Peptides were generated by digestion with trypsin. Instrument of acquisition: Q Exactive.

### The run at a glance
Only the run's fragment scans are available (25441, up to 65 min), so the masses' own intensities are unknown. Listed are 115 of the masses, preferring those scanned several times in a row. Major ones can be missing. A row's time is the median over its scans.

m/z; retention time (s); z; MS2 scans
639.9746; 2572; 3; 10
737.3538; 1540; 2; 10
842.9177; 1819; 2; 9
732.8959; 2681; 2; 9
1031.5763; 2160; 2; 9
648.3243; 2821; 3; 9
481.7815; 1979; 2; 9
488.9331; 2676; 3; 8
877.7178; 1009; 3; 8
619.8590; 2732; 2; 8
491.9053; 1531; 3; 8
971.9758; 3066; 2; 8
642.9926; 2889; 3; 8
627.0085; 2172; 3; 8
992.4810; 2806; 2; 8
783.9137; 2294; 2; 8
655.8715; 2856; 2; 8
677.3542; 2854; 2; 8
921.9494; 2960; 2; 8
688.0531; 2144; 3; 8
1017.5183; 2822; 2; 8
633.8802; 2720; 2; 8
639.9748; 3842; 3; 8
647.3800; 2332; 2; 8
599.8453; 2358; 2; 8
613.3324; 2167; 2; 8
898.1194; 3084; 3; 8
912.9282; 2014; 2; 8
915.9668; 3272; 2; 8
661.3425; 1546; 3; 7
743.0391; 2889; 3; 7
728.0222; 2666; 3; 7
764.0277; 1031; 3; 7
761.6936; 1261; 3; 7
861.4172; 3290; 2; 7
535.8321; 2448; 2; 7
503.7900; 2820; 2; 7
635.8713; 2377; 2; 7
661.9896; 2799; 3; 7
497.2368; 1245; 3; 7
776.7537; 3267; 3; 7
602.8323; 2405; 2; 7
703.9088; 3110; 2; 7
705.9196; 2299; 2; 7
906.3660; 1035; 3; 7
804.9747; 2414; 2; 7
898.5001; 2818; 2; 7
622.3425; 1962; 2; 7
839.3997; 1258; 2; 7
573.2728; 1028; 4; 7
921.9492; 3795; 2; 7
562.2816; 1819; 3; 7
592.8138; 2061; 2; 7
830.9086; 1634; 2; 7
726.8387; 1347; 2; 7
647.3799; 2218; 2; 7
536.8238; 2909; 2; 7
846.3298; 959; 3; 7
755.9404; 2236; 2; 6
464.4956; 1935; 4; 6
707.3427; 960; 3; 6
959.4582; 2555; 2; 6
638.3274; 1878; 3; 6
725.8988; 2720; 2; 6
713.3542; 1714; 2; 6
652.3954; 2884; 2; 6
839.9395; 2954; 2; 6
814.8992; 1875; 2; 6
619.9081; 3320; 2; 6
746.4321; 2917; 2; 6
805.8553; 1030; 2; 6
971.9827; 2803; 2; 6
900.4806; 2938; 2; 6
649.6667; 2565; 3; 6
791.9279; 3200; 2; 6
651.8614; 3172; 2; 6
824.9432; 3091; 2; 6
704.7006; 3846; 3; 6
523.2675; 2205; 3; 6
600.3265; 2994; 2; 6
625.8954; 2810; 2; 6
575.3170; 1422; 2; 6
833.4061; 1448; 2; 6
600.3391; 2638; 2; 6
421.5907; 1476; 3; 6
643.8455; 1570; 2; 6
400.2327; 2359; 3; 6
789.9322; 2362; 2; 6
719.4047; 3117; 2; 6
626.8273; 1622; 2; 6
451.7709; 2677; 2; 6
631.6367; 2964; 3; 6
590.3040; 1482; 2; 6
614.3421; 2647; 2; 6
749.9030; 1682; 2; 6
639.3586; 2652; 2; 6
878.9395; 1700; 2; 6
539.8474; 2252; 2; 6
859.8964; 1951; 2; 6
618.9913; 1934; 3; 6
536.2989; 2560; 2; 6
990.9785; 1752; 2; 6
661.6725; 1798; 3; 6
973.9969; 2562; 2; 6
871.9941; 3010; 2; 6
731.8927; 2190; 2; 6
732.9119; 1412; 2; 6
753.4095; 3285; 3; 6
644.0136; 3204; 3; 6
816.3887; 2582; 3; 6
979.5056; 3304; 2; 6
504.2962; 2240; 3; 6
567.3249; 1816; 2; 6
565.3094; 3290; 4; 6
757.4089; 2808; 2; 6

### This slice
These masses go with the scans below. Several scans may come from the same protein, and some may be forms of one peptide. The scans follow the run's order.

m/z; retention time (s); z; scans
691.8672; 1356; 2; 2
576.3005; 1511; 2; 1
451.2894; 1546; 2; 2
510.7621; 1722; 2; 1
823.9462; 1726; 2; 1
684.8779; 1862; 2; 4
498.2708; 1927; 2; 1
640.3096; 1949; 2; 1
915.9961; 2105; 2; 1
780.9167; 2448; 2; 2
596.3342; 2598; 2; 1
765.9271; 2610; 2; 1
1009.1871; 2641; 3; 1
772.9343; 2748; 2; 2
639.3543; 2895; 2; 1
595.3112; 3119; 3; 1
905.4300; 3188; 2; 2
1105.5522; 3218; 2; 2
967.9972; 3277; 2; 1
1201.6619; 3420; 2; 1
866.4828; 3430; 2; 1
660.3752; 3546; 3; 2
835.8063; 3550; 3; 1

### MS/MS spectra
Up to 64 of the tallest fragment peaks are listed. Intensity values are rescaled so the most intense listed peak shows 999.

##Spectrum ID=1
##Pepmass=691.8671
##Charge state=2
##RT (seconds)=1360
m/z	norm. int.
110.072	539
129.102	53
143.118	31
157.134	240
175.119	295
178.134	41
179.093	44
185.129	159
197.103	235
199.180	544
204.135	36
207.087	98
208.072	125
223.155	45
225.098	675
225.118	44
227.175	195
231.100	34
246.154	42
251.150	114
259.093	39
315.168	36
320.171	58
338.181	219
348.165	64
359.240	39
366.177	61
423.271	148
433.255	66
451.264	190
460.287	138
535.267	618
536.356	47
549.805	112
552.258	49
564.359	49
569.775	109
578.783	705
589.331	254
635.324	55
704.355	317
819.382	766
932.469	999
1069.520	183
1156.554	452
Best candidate: no confident match

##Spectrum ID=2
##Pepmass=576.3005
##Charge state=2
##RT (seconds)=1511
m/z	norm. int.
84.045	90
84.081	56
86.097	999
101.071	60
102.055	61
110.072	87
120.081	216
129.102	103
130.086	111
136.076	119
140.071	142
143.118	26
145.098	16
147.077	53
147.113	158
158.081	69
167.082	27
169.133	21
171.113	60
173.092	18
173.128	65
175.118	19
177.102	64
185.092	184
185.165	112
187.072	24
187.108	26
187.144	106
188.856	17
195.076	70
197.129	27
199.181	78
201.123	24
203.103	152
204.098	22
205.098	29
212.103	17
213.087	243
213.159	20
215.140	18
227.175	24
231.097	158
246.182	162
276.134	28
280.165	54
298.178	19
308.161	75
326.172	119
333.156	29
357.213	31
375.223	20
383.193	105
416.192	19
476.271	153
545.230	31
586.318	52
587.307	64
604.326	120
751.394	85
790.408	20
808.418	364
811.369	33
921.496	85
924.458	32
Best candidate: ETLGFQTEVK [secure]
Interpreted peaks: 147.113 [y1], 246.182 [y2], 375.223 [y3], 476.271 [y4], 604.326 [y5], 751.394 [y6], 808.418 [y7], 921.496 [y8], 231.097 [b2], 129.102 [y1-H2O], 130.086 [y1-NH3], 357.213 [y3-H2O], 586.318 [y5-H2O], 587.307 [y5-NH3], 790.408 [y7-H2O], 213.087 [b2-H2O], 326.172 [b3-H2O], 383.193 [b4-H2O], 102.055 [a1], 203.103 [a2], 143.118 [int(LG-CO)], 171.113 [int(LG)], 177.102 [int(GF-CO)], 187.144 [int(TL-CO)], 197.129 [int(TL-H2O)], 205.098 [int(GF)], 215.140 [int(TL)], 276.134 [int(FQ)], 333.156 [int(GFQ)], 84.045 [E-H2O immonium], 84.081 [K-NH3 immonium], 86.097 [L/I immonium], 101.071 [Q immonium], 120.081 [F immonium]

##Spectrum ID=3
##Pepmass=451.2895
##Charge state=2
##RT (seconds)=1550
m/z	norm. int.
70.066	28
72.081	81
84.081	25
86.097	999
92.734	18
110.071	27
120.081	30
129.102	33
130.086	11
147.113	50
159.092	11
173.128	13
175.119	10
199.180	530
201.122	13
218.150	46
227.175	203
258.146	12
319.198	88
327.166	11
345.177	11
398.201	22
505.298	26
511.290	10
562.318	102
Best candidate: LLLGSVTAK [secure]
Interpreted peaks: 147.113 [y1], 218.150 [y2], 319.198 [y3], 505.298 [y5], 562.318 [y6], 227.175 [b2], 129.102 [y1-H2O], 130.086 [y1-NH3], 201.122 [y2-NH3], 199.180 [a2], 258.146 [int(LGS)], 345.177 [int(GSVT)], 72.081 [V immonium], 84.081 [K-NH3 immonium], 86.097 [L/I immonium]

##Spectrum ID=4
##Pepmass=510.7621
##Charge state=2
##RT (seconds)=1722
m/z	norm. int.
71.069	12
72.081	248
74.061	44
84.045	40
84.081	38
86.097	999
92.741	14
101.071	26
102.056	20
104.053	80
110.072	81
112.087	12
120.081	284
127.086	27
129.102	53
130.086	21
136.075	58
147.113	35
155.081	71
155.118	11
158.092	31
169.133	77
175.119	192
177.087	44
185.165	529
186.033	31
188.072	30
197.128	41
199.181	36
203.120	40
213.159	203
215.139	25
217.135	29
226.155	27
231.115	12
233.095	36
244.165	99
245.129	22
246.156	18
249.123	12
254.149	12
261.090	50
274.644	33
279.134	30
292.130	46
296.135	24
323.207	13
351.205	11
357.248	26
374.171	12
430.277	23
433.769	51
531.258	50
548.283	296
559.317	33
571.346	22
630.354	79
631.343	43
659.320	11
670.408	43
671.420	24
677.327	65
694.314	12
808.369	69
Best candidate: IVMEPFER [probable]
Interpreted peaks: 175.119 [y1], 548.283 [y4], 274.644 [y4²⁺], 677.327 [y5], 808.369 [y6], 213.159 [b2], 158.092 [y1-NH3], 531.258 [y4-NH3], 659.320 [y5-H2O], 185.165 [a2], 203.120 [int(VM-CO)], 217.135 [int(PF-CO)], 231.115 [int(VM)], 233.095 [int(ME-CO)], 245.129 [int(PF)], 261.090 [int(ME)], 374.171 [int(EPF)], 72.081 [V immonium], 84.045 [E-H2O immonium], 86.097 [L/I immonium], 102.056 [E immonium], 104.053 [M immonium], 112.087 [R-NH3 immonium], 120.081 [F immonium]

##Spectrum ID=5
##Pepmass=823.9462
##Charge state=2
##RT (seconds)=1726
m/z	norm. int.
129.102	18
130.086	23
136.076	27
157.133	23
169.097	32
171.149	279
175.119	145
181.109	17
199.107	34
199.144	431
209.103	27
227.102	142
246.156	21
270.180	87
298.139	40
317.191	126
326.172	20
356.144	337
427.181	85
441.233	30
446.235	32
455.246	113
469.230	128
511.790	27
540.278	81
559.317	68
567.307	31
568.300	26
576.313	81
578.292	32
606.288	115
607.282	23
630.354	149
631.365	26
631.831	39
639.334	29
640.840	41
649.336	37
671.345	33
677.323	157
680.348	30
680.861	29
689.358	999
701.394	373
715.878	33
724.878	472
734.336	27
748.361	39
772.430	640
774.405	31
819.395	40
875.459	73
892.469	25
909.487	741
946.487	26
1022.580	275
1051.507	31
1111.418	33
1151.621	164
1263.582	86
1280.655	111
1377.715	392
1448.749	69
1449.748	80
Best candidate: VVAPEELHAAALEAAR [secure]
Interpreted peaks: 175.119 [y1], 246.156 [y2], 317.191 [y3], 446.235 [y4], 559.317 [y5], 630.354 [y6], 701.394 [y7], 772.430 [y8], 909.487 [y9], 455.246 [y9²⁺], 1022.580 [y10], 511.790 [y10²⁺], 1151.621 [y11], 576.313 [y11²⁺], 1280.655 [y12], 640.840 [y12²⁺], 1377.715 [y13], 689.358 [y13²⁺], 1448.749 [y14], 724.878 [y14²⁺], 774.405 [y15²⁺], 199.144 [b2], 270.180 [b3], 875.459 [b8], 946.487 [b9], 892.469 [y9-NH3], 567.307 [y11-H2O²⁺], 631.831 [y12-H2O²⁺], 680.348 [y13-H2O²⁺], 715.878 [y14-H2O²⁺], 171.149 [a2], 169.097 [int(AP)], 181.109 [int(HA-CO)], 199.107 [int(PE-CO)], 209.103 [int(HA)], 227.102 [int(PE)], 298.139 [int(APE)], 356.144 [int(PEE)], 427.181 [int(APEE)], 469.230 [int(PEEL)], 606.288 [int(PEELH)], 677.323 [int(PEELHA)], 1449.748 [y14 isotope]

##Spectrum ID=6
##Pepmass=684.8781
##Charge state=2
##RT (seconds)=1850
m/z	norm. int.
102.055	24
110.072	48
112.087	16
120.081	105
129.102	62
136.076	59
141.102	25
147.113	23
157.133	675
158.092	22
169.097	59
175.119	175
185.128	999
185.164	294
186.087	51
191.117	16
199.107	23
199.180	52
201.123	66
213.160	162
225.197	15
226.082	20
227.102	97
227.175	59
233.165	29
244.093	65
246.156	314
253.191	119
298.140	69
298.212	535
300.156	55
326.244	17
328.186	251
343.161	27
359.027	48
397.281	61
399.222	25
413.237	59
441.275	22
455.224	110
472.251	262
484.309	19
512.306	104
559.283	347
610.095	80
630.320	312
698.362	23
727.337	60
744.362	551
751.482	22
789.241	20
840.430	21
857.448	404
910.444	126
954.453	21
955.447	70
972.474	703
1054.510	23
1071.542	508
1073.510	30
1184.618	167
Best candidate: AIIVDLNASPEAR [secure]
Interpreted peaks: 175.119 [y1], 246.156 [y2], 472.251 [y4], 559.283 [y5], 630.320 [y6], 744.362 [y7], 857.448 [y8], 972.474 [y9], 1071.542 [y10], 1184.618 [y11], 185.128 [b2], 298.212 [b3], 397.281 [b4], 512.306 [b5], 158.092 [y1-NH3], 455.224 [y4-NH3], 727.337 [y7-NH3], 955.447 [y9-NH3], 1054.510 [y10-NH3], 157.133 [a2], 484.309 [a5], 185.164 [int(IV-CO)], 186.087 [int(NA)], 199.107 [int(PE-CO)], 199.180 [int(II-CO)], 213.160 [int(IV)], 227.102 [int(PE)], 227.175 [int(II)], 298.140 [int(PEA)], 326.244 [int(IIV)], 328.186 [int(IVD)], 343.161 [int(DLN)], 102.055 [E immonium], 112.087 [R-NH3 immonium]

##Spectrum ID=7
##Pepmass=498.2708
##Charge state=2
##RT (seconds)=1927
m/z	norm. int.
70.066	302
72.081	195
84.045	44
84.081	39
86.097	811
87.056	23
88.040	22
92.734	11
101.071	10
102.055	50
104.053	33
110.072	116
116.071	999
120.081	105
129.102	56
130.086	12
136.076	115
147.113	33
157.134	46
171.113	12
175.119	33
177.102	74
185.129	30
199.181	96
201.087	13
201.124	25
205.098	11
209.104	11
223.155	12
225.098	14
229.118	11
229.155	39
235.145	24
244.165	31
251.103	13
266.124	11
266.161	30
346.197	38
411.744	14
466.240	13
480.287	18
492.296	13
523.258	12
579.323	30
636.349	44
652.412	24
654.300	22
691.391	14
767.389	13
Best candidate: LGLSHAGMLP [secure]
Interpreted peaks: 116.071 [y1], 229.155 [y2], 171.113 [b2], 579.323 [b6], 636.349 [b7], 767.389 [b8], 201.124 [int(LS)], 209.104 [int(HA)], 225.098 [int(SH)], 266.124 [int(HAG)], 70.066 [P immonium], 86.097 [L/I immonium], 104.053 [M immonium], 110.072 [H immonium]

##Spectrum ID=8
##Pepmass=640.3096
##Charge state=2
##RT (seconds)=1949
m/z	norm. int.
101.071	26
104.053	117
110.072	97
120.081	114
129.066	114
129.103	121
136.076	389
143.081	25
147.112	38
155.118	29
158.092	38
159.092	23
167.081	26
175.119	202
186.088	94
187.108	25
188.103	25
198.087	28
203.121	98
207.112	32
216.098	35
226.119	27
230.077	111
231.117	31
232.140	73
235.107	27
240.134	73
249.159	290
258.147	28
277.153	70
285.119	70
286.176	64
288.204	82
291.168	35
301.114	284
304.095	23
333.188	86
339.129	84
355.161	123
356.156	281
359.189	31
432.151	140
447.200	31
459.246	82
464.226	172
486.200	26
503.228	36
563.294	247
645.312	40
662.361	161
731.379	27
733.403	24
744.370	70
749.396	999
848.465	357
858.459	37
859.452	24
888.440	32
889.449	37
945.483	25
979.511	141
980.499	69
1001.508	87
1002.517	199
Best candidate: AGGDMVSVVMTGR [secure]
Interpreted peaks: 175.119 [y1], 232.140 [y2], 333.188 [y3], 464.226 [y4], 563.294 [y5], 662.361 [y6], 749.396 [y7], 848.465 [y8], 979.511 [y9], 129.066 [b2], 186.088 [b3], 301.114 [b4], 432.151 [b5], 447.200 [y4-NH3], 731.379 [y7-H2O], 101.071 [a2], 158.092 [a3], 187.108 [int(VS)], 203.121 [int(MV-CO)], 230.077 [int(GGD)], 231.117 [int(MV)], 286.176 [int(VSV)], 304.095 [int(GDM)], 104.053 [M immonium]

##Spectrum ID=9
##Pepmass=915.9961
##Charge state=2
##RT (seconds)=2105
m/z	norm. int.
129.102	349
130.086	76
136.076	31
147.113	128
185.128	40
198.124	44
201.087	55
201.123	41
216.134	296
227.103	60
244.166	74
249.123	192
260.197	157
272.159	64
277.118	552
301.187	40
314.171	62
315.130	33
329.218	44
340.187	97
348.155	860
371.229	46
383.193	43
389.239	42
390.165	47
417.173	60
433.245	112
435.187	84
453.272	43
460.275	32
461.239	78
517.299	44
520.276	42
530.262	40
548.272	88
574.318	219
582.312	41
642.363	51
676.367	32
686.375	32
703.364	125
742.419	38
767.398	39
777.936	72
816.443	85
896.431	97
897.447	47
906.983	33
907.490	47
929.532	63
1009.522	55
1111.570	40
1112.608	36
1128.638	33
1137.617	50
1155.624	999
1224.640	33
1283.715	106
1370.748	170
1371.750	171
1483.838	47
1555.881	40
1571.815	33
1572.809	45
Best candidate: FEALSKPELLEGGAELK [secure]
Interpreted peaks: 147.113 [y1], 260.197 [y2], 389.239 [y3], 460.275 [y4], 517.299 [y5], 574.318 [y6], 703.364 [y7], 816.443 [y8], 929.532 [y9], 1155.624 [y11], 1283.715 [y12], 642.363 [y12²⁺], 1370.748 [y13], 1483.838 [y14], 742.419 [y14²⁺], 777.936 [y15²⁺], 277.118 [b2], 348.155 [b3], 461.239 [b4], 548.272 [b5], 676.367 [b6], 1128.638 [b10], 129.102 [y1-H2O], 130.086 [y1-NH3], 371.229 [y3-H2O], 1137.617 [y11-H2O], 530.262 [b5-H2O], 249.123 [a2], 433.245 [a4], 520.276 [a5], 906.983 [prec-H2O²⁺], 907.490 [prec-NH3²⁺], 185.128 [int(AL)], 198.124 [int(SK-H2O)], 201.087 [int(EA)], 201.123 [int(LS)], 216.134 [int(SK)], 227.103 [int(PE)], 272.159 [int(ALS)], 314.171 [int(EAL)], 315.130 [int(EGGA)], 329.218 [int(LSK)], 340.187 [int(PEL)], 453.272 [int(PELL)], 582.312 [int(PELLE)], 1371.750 [y13 isotope]

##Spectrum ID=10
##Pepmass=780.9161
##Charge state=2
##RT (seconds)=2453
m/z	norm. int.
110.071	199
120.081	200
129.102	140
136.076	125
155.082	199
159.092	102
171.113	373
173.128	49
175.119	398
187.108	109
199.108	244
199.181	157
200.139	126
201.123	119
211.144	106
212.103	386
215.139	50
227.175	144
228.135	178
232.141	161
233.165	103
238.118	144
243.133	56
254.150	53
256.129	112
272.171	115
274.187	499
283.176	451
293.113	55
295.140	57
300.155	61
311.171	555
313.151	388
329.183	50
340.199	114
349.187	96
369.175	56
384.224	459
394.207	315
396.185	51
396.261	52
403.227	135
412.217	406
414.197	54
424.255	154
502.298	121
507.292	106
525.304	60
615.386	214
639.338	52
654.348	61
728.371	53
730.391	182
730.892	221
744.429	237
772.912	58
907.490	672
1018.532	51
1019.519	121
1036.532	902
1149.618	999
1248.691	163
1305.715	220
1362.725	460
Best candidate: TPGGVIEYEIVEVR [secure]
Interpreted peaks: 175.119 [y1], 274.187 [y2], 403.227 [y3], 502.298 [y4], 615.386 [y5], 744.429 [y6], 907.490 [y7], 1036.532 [y8], 1149.618 [y9], 1248.691 [y10], 1305.715 [y11], 1362.725 [y12], 730.391 [y13²⁺], 199.108 [b2], 256.129 [b3], 313.151 [b4], 412.217 [b5], 525.304 [b6], 654.348 [b7], 1018.532 [y8-H2O], 1019.519 [y8-NH3], 238.118 [b3-H2O], 295.140 [b4-H2O], 394.207 [b5-H2O], 507.292 [b6-H2O], 171.113 [a2], 228.135 [a3], 384.224 [a5], 155.082 [int(PG)], 212.103 [int(PGG)], 215.139 [int(IE-CO)], 243.133 [int(IE)], 293.113 [int(EY)], 311.171 [int(PGGV)], 424.255 [int(PGGVI)], 136.076 [Y immonium], 730.892 [y13²⁺ isotope]

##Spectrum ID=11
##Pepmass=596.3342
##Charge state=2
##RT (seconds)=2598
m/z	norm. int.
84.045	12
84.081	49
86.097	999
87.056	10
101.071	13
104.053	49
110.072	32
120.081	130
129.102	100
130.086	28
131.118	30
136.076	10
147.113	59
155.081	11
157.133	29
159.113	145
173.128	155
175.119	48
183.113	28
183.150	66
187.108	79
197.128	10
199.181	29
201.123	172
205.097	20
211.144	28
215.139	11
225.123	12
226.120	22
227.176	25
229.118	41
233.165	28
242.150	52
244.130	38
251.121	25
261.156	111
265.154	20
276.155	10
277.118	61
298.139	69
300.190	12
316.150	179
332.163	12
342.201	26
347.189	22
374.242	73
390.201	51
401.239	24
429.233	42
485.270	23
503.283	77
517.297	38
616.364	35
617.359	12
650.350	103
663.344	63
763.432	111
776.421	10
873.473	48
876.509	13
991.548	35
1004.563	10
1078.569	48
Best candidate: ISDLLFELNK [secure]
Interpreted peaks: 147.113 [y1], 261.156 [y2], 374.242 [y3], 503.283 [y4], 650.350 [y5], 763.432 [y6], 876.509 [y7], 991.548 [y8], 1078.569 [y9], 201.123 [b2], 316.150 [b3], 429.233 [b4], 129.102 [y1-H2O], 130.086 [y1-NH3], 244.130 [y2-NH3], 485.270 [y4-H2O], 183.113 [b2-H2O], 298.139 [b3-H2O], 173.128 [a2], 401.239 [a4], 199.181 [int(LL-CO)], 227.176 [int(LL)], 229.118 [int(DL)], 277.118 [int(FE)], 342.201 [int(DLL)], 390.201 [int(LFE)], 84.045 [E-H2O immonium], 84.081 [K-NH3 immonium], 86.097 [L/I immonium], 87.056 [N immonium], 120.081 [F immonium]

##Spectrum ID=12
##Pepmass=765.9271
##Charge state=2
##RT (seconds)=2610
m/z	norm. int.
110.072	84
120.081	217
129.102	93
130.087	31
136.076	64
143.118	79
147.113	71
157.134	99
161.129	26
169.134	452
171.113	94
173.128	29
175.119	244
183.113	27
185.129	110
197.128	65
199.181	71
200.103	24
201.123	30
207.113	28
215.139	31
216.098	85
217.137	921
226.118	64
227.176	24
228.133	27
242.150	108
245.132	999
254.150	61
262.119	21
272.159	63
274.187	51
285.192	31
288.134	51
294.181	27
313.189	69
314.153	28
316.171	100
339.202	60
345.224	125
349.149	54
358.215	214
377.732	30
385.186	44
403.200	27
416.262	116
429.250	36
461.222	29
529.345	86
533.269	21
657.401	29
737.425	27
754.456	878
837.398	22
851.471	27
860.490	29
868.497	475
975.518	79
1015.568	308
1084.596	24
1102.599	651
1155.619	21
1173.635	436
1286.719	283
Best candidate: IMLASFNPQLAAVR [secure]
Interpreted peaks: 175.119 [y1], 274.187 [y2], 345.224 [y3], 416.262 [y4], 529.345 [y5], 657.401 [y6], 754.456 [y7], 377.732 [y7²⁺], 868.497 [y8], 1015.568 [y9], 1102.599 [y10], 1173.635 [y11], 1286.719 [y12], 245.132 [b2], 358.215 [b3], 429.250 [b4], 737.425 [y7-NH3], 851.471 [y8-NH3], 1084.596 [y10-H2O], 1155.619 [y11-H2O], 217.137 [a2], 143.118 [int(AV-CO)], 157.134 [int(LA-CO)], 171.113 [int(AV)], 185.129 [int(LA)], 226.118 [int(PQ)], 242.150 [int(QL)], 254.150 [int(LAS-H2O)], 262.119 [int(FN)], 272.159 [int(LAS)], 313.189 [int(QLA)], 316.171 [int(MLA)], 339.202 [int(PQL)], 349.149 [int(SFN)], 403.200 [int(MLAS)], 120.081 [F immonium]

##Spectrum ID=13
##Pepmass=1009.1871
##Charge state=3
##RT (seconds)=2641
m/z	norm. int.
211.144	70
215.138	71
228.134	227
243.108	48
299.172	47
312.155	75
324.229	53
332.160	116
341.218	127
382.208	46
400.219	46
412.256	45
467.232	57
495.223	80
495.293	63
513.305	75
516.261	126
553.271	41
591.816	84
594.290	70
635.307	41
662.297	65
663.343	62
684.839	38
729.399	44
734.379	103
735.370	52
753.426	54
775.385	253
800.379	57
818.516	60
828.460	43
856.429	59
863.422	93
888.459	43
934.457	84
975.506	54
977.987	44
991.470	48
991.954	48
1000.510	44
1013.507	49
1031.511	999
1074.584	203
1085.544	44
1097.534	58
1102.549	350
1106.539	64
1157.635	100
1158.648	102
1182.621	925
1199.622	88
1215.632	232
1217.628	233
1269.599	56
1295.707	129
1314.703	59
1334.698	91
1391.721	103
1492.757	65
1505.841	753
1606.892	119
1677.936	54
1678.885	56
Best candidate: EISLPNNQHAIPAYYVIAPAEASSNLSR [probable]
Interpreted peaks: 663.343 [y6], 734.379 [y7], 863.422 [y8], 934.457 [y9], 1031.511 [y10], 516.261 [y10²⁺], 1102.549 [y11], 1215.632 [y12], 1217.628 [b11], 856.429 [b15²⁺], 1013.507 [y10-H2O], 312.155 [b3-H2O], 1199.622 [b11-H2O], 215.138 [a2], 332.160 [int(PAY)], 495.223 [int(PAYY)], 594.290 [int(PAYYV)], 662.297 [int(PNNQHA)]

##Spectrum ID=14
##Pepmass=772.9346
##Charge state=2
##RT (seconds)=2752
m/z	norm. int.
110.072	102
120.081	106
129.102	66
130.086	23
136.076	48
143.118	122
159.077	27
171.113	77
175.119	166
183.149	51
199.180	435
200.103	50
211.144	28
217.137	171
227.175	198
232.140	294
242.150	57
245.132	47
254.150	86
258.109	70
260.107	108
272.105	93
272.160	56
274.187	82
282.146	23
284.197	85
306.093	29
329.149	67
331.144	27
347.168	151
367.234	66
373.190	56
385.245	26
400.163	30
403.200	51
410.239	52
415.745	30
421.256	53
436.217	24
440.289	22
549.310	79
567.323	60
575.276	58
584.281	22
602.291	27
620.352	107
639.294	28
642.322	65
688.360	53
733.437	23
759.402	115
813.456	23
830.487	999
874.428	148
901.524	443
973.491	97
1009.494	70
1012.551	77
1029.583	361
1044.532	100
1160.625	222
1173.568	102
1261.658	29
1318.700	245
Best candidate: LLGTMQAPIAQFVR [secure]
Interpreted peaks: 175.119 [y1], 274.187 [y2], 421.256 [y3], 549.310 [y4], 620.352 [y5], 733.437 [y6], 830.487 [y7], 415.745 [y7²⁺], 901.524 [y8], 1029.583 [y9], 1160.625 [y10], 1318.700 [y12], 227.175 [b2], 284.197 [b3], 385.245 [b4], 813.456 [y7-NH3], 1012.551 [y9-NH3], 367.234 [b4-H2O], 199.180 [a2], 143.118 [int(LG-CO)], 159.077 [int(GT)], 171.113 [int(LG)], 183.149 [int(PI-CO)], 200.103 [int(QA)], 211.144 [int(PI)], 254.150 [int(LGT-H2O)], 260.107 [int(MQ)], 272.160 [int(LGT)], 331.144 [int(MQA)], 403.200 [int(LGTM)], 410.239 [int(QAPI)], 120.081 [F immonium]

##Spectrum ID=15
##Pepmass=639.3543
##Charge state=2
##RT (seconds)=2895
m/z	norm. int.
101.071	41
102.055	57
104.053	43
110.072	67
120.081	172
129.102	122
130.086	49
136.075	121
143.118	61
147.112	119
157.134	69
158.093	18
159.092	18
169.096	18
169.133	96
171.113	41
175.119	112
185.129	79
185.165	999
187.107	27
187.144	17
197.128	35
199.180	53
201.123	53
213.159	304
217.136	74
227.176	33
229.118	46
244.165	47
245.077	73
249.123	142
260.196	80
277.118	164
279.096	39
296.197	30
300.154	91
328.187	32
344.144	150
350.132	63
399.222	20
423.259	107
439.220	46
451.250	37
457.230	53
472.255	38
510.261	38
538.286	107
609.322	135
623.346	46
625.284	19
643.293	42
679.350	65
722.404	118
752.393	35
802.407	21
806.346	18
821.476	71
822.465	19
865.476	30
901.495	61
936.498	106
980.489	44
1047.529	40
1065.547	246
Best candidate: no reliable match

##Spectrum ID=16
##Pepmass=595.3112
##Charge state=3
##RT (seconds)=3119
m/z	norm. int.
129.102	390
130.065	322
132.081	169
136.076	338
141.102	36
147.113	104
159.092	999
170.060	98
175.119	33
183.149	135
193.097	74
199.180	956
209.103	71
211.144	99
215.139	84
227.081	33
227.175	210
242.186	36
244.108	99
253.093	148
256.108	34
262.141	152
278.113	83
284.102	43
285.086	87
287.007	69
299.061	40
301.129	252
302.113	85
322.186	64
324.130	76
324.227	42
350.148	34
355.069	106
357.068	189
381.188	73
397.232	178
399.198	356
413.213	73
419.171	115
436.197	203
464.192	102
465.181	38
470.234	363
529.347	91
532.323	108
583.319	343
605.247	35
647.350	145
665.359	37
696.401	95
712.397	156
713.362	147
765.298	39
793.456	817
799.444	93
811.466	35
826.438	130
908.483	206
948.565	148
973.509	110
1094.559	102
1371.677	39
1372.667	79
Best candidate: LIWGGYWDPLLAHDK [secure]
Interpreted peaks: 147.113 [y1], 262.141 [y2], 399.198 [y3], 470.234 [y4], 583.319 [y5], 696.401 [y6], 793.456 [y7], 397.232 [y7²⁺], 908.483 [y8], 1094.559 [y9], 1371.677 [y12], 227.175 [b2], 129.102 [y1-H2O], 381.188 [y3-H2O], 199.180 [a2], 183.149 [int(PL-CO)], 209.103 [int(AH)], 211.144 [int(PL)], 244.108 [int(WG)], 253.093 [int(HD)], 278.113 [int(GGY)], 301.129 [int(WGG)], 302.113 [int(WD)], 322.186 [int(LAH)], 324.130 [int(AHD)], 324.227 [int(PLL)], 350.148 [int(YW)], 464.192 [int(WGGY)], 532.323 [int(PLLAH)], 647.350 [int(PLLAHD)], 136.076 [Y immonium], 159.092 [W immonium]

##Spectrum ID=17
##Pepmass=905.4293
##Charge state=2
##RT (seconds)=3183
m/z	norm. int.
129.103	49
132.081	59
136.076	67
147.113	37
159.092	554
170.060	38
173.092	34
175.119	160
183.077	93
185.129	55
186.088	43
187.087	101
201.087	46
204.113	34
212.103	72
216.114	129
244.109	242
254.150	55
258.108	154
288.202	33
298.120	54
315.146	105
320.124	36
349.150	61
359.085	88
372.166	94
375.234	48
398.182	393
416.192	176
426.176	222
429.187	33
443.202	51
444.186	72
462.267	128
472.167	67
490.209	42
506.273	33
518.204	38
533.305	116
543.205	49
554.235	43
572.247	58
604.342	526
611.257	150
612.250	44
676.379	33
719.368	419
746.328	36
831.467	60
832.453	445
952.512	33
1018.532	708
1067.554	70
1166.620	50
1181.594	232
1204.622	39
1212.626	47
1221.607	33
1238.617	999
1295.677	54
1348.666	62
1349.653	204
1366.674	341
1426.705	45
Best candidate: EAGWQGYWIDAASSLR [secure]
Interpreted peaks: 175.119 [y1], 288.202 [y2], 375.234 [y3], 462.267 [y4], 533.305 [y5], 604.342 [y6], 719.368 [y7], 832.453 [y8], 1018.532 [y9], 1181.594 [y10], 1238.617 [y11], 1366.674 [y12], 201.087 [b2], 258.108 [b3], 444.186 [b4], 572.247 [b5], 1348.666 [y12-H2O], 1349.653 [y12-NH3], 183.077 [b2-H2O], 426.176 [b4-H2O], 554.235 [b5-H2O], 611.257 [b6-H2O], 173.092 [a2], 416.192 [a4], 186.088 [int(QG)], 216.114 [int(GW-CO)], 244.109 [int(GW)], 315.146 [int(WQ)], 349.150 [int(QGY)], 372.166 [int(GWQ)], 429.187 [int(GWQG)], 443.202 [int(AGWQ)], 136.076 [Y immonium], 159.092 [W immonium]

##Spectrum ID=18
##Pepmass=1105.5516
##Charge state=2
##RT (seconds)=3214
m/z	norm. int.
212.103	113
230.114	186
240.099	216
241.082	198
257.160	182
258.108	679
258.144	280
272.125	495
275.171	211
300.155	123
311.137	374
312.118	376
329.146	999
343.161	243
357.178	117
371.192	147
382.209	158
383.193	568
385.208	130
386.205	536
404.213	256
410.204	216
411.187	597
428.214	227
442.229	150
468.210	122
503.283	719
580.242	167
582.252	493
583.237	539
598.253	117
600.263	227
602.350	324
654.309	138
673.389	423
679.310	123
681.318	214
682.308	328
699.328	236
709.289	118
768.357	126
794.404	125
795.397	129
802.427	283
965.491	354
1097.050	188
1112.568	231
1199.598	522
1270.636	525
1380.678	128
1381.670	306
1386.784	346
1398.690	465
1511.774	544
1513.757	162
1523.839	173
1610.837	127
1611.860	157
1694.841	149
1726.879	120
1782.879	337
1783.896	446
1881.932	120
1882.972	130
Best candidate: QEAVGDVIQASFYEAVVEQK [secure]
Interpreted peaks: 275.171 [y2], 404.213 [y3], 503.283 [y4], 602.350 [y5], 673.389 [y6], 802.427 [y7], 965.491 [y8], 1112.568 [y9], 1199.598 [y10], 1270.636 [y11], 1398.690 [y12], 1511.774 [y13], 1610.837 [y14], 1782.879 [y16], 258.108 [b2], 329.146 [b3], 428.214 [b4], 600.263 [b6], 699.328 [b7], 257.160 [y2-H2O], 258.144 [y2-NH3], 386.205 [y3-H2O], 1380.678 [y12-H2O], 1381.670 [y12-NH3], 240.099 [b2-H2O], 241.082 [b2-NH3], 311.137 [b3-H2O], 312.118 [b3-NH3], 410.204 [b4-H2O], 411.187 [b4-NH3], 468.210 [b5-NH3], 582.252 [b6-H2O], 583.237 [b6-NH3], 681.318 [b7-H2O], 682.308 [b7-NH3], 794.404 [b8-H2O], 795.397 [b8-NH3], 230.114 [a2], 1097.050 [prec-NH3²⁺], 272.125 [int(VGD)], 300.155 [int(EAV)], 343.161 [int(AVGD)], 357.178 [int(VEQ)], 371.192 [int(VGDV)], 385.208 [int(GDVI)], 1783.896 [y16 isotope]

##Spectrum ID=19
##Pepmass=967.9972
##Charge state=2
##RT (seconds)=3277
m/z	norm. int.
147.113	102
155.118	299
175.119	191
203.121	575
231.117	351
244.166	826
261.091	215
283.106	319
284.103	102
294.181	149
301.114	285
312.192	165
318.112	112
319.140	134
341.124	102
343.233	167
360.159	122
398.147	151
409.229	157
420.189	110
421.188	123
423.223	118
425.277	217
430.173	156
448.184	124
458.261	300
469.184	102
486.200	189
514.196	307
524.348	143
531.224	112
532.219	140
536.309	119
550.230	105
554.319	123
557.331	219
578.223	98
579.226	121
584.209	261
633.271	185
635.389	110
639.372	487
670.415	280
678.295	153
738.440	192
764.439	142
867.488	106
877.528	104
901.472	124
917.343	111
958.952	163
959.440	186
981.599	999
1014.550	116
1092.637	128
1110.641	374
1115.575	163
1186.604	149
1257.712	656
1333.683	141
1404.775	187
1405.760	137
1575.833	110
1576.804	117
Best candidate: VMEGNFFEPTILVDVPK [secure]
Interpreted peaks: 147.113 [y1], 244.166 [y2], 343.233 [y3], 458.261 [y4], 557.331 [y5], 670.415 [y6], 981.599 [y9], 1110.641 [y10], 1257.712 [y11], 1404.775 [y12], 1575.833 [y14], 231.117 [b2], 360.159 [b3], 531.224 [b5], 678.295 [b6], 1092.637 [y10-H2O], 514.196 [b5-NH3], 203.121 [a2], 261.091 [int(ME)], 283.106 [int(EGN-H2O)], 294.181 [int(PTI-H2O)], 301.114 [int(EGN)], 312.192 [int(PTI)], 318.112 [int(MEG)], 319.140 [int(GNF)], 425.277 [int(PTIL)], 448.184 [int(EGNF)], 524.348 [int(PTILV)], 639.372 [int(PTILVD)]

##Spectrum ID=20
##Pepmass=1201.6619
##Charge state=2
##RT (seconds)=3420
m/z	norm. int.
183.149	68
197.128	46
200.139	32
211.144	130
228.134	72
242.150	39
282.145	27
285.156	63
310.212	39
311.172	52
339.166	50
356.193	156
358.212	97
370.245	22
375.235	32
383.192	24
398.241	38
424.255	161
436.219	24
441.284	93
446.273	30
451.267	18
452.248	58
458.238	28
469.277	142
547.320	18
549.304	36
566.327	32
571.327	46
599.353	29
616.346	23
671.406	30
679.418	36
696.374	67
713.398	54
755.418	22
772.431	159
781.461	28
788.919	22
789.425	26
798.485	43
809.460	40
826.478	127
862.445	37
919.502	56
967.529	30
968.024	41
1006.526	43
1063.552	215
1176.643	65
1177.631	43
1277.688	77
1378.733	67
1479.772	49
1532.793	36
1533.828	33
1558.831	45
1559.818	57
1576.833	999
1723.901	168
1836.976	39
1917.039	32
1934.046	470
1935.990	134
Best candidate: AGLNLPLFPTTTIGSFPQTASIR [secure]
Interpreted peaks: 375.235 [y3], 446.273 [y4], 547.320 [y5], 772.431 [y7], 919.502 [y8], 1006.526 [y9], 1063.552 [y10], 1176.643 [y11], 1277.688 [y12], 1378.733 [y13], 1479.772 [y14], 1576.833 [y15], 788.919 [y15²⁺], 1723.901 [y16], 862.445 [y16²⁺], 1836.976 [y17], 1934.046 [y18], 967.529 [y18²⁺], 242.150 [b3], 356.193 [b4], 469.277 [b5], 566.327 [b6], 679.418 [b7], 826.478 [b8], 358.212 [y3-NH3], 1558.831 [y15-H2O], 1559.818 [y15-NH3], 1917.039 [y18-NH3], 339.166 [b4-NH3], 451.267 [b5-H2O], 452.248 [b5-NH3], 549.304 [b6-NH3], 809.460 [b8-NH3], 441.284 [a5], 798.485 [a8], 183.149 [int(LP-CO)], 200.139 [int(LN-CO)], 211.144 [int(LP)], 228.134 [int(LN)], 285.156 [int(GLN)], 398.241 [int(GLNL)], 789.425 [y15²⁺ isotope], 968.024 [y18²⁺ isotope]

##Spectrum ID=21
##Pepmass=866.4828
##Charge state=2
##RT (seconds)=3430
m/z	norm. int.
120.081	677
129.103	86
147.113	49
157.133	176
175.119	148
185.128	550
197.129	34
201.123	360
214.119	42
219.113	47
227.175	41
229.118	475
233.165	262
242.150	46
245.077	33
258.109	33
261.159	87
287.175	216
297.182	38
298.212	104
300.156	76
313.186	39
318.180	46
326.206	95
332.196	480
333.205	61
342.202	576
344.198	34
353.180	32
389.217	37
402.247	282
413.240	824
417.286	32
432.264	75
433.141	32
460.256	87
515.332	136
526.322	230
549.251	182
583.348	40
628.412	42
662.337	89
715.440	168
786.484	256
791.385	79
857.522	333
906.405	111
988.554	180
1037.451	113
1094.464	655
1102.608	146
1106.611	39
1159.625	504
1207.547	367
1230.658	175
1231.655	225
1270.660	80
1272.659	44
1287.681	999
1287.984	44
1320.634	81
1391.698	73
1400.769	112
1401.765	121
Best candidate: IAFIGAGNMAASLIGGLR [secure]
Interpreted peaks: 175.119 [y1], 402.247 [y4], 515.332 [y5], 628.412 [y6], 715.440 [y7], 786.484 [y8], 857.522 [y9], 988.554 [y10], 1102.608 [y11], 1159.625 [y12], 1230.658 [y13], 1287.681 [y14], 1400.769 [y15], 185.128 [b2], 332.196 [b3], 1270.660 [y14-NH3], 157.133 [a2], 201.123 [int(SL)], 219.113 [int(AF)], 227.175 [int(LI)], 233.165 [int(FI-CO)], 242.150 [int(IGA)], 261.159 [int(FI)], 318.180 [int(FIG)], 389.217 [int(AFIG)], 120.081 [F immonium], 1231.655 [y13 isotope], 1401.765 [y15 isotope]

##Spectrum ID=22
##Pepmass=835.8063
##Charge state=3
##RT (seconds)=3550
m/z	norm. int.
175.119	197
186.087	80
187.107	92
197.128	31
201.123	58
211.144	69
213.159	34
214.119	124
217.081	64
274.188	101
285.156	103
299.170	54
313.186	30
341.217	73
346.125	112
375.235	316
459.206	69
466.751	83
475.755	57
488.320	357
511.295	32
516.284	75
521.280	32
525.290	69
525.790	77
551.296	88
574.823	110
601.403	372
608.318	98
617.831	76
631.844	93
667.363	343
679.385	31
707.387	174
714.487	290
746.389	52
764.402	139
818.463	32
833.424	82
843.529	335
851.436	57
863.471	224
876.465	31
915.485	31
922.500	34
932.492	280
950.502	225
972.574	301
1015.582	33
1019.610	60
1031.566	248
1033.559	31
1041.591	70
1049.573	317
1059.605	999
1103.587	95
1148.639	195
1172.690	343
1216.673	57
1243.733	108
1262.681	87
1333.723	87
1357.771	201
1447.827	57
Best candidate: VSGGLHGVGVSVVNALSEELILTVR [secure]
Interpreted peaks: 175.119 [y1], 274.188 [y2], 375.235 [y3], 488.320 [y4], 601.403 [y5], 714.487 [y6], 843.529 [y7], 972.574 [y8], 1059.605 [y9], 1172.690 [y10], 1243.733 [y11], 1357.771 [y12], 679.385 [y12²⁺], 187.107 [b2], 551.296 [b6], 608.318 [b7], 707.387 [b8], 764.402 [b9], 863.471 [b10], 950.502 [b11], 475.755 [b11²⁺], 1049.573 [b12], 525.290 [b12²⁺], 1148.639 [b13], 574.823 [b13²⁺], 1262.681 [b14], 631.844 [b14²⁺], 1333.723 [b15], 667.363 [b15²⁺], 1041.591 [y9-H2O], 746.389 [b9-H2O], 932.492 [b11-H2O], 466.751 [b11-H2O²⁺], 1031.566 [b12-H2O], 516.284 [b12-H2O²⁺], 186.087 [int(NA)], 201.123 [int(LS)], 214.119 [int(VN)], 217.081 [int(SE)], 285.156 [int(VNA)], 299.170 [int(NAL)], 313.186 [int(VVN)], 346.125 [int(SEE)], 459.206 [int(LSEE)], 525.790 [b12²⁺ isotope]

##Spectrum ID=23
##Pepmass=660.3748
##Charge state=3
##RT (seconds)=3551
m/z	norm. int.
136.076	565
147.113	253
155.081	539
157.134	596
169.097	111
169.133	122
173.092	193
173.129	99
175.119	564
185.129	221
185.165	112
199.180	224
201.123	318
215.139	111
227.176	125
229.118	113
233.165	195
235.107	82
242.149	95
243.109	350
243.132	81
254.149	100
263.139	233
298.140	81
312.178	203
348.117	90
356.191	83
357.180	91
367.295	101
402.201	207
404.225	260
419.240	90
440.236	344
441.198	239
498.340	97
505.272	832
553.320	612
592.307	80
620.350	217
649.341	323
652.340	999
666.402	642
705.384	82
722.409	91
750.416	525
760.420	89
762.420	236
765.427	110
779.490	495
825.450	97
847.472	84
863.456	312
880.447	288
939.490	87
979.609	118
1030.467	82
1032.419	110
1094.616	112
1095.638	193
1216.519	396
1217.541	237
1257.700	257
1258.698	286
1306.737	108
Best candidate: GPVNQLLYDSLLLLQHR [secure]
Interpreted peaks: 175.119 [y1], 312.178 [y2], 440.236 [y3], 553.320 [y4], 666.402 [y5], 779.490 [y6], 979.609 [y8], 1257.700 [y10], 155.081 [b2], 254.149 [b3], 722.409 [b7], 620.350 [y10-H2O²⁺], 592.307 [b6-NH3], 705.384 [b7-NH3], 356.191 [int(NQL)], 136.076 [Y immonium], 1258.698 [y10 isotope]

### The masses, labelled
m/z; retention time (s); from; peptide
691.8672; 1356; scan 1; unassigned
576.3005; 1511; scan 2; ETLGFQTEVK
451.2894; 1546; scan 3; LLLGSVTAK
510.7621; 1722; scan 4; IVMEPFER
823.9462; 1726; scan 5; VVAPEELHAAALEAAR
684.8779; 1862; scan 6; AIIVDLNASPEAR
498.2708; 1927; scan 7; LGLSHAGMLP
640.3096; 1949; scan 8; AGGDMVSVVMTGR
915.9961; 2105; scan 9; FEALSKPELLEGGAELK
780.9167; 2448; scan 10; TPGGVIEYEIVEVR
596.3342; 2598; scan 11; ISDLLFELNK
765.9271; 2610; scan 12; IMLASFNPQLAAVR
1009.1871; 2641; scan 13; EISLPNNQHAIPAYYVIAPAEASSNLSR
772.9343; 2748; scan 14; LLGTMQAPIAQFVR
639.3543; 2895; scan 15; unassigned
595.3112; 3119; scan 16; LIWGGYWDPLLAHDK
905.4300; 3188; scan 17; EAGWQGYWIDAASSLR
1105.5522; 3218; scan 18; QEAVGDVIQASFYEAVVEQK
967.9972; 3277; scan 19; VMEGNFFEPTILVDVPK
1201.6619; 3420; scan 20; AGLNLPLFPTTTIGSFPQTASIR
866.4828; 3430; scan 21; IAFIGAGNMAASLIGGLR
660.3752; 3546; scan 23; GPVNQLLYDSLLLLQHR
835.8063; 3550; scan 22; VSGGLHGVGVSVVNALSEELILTVR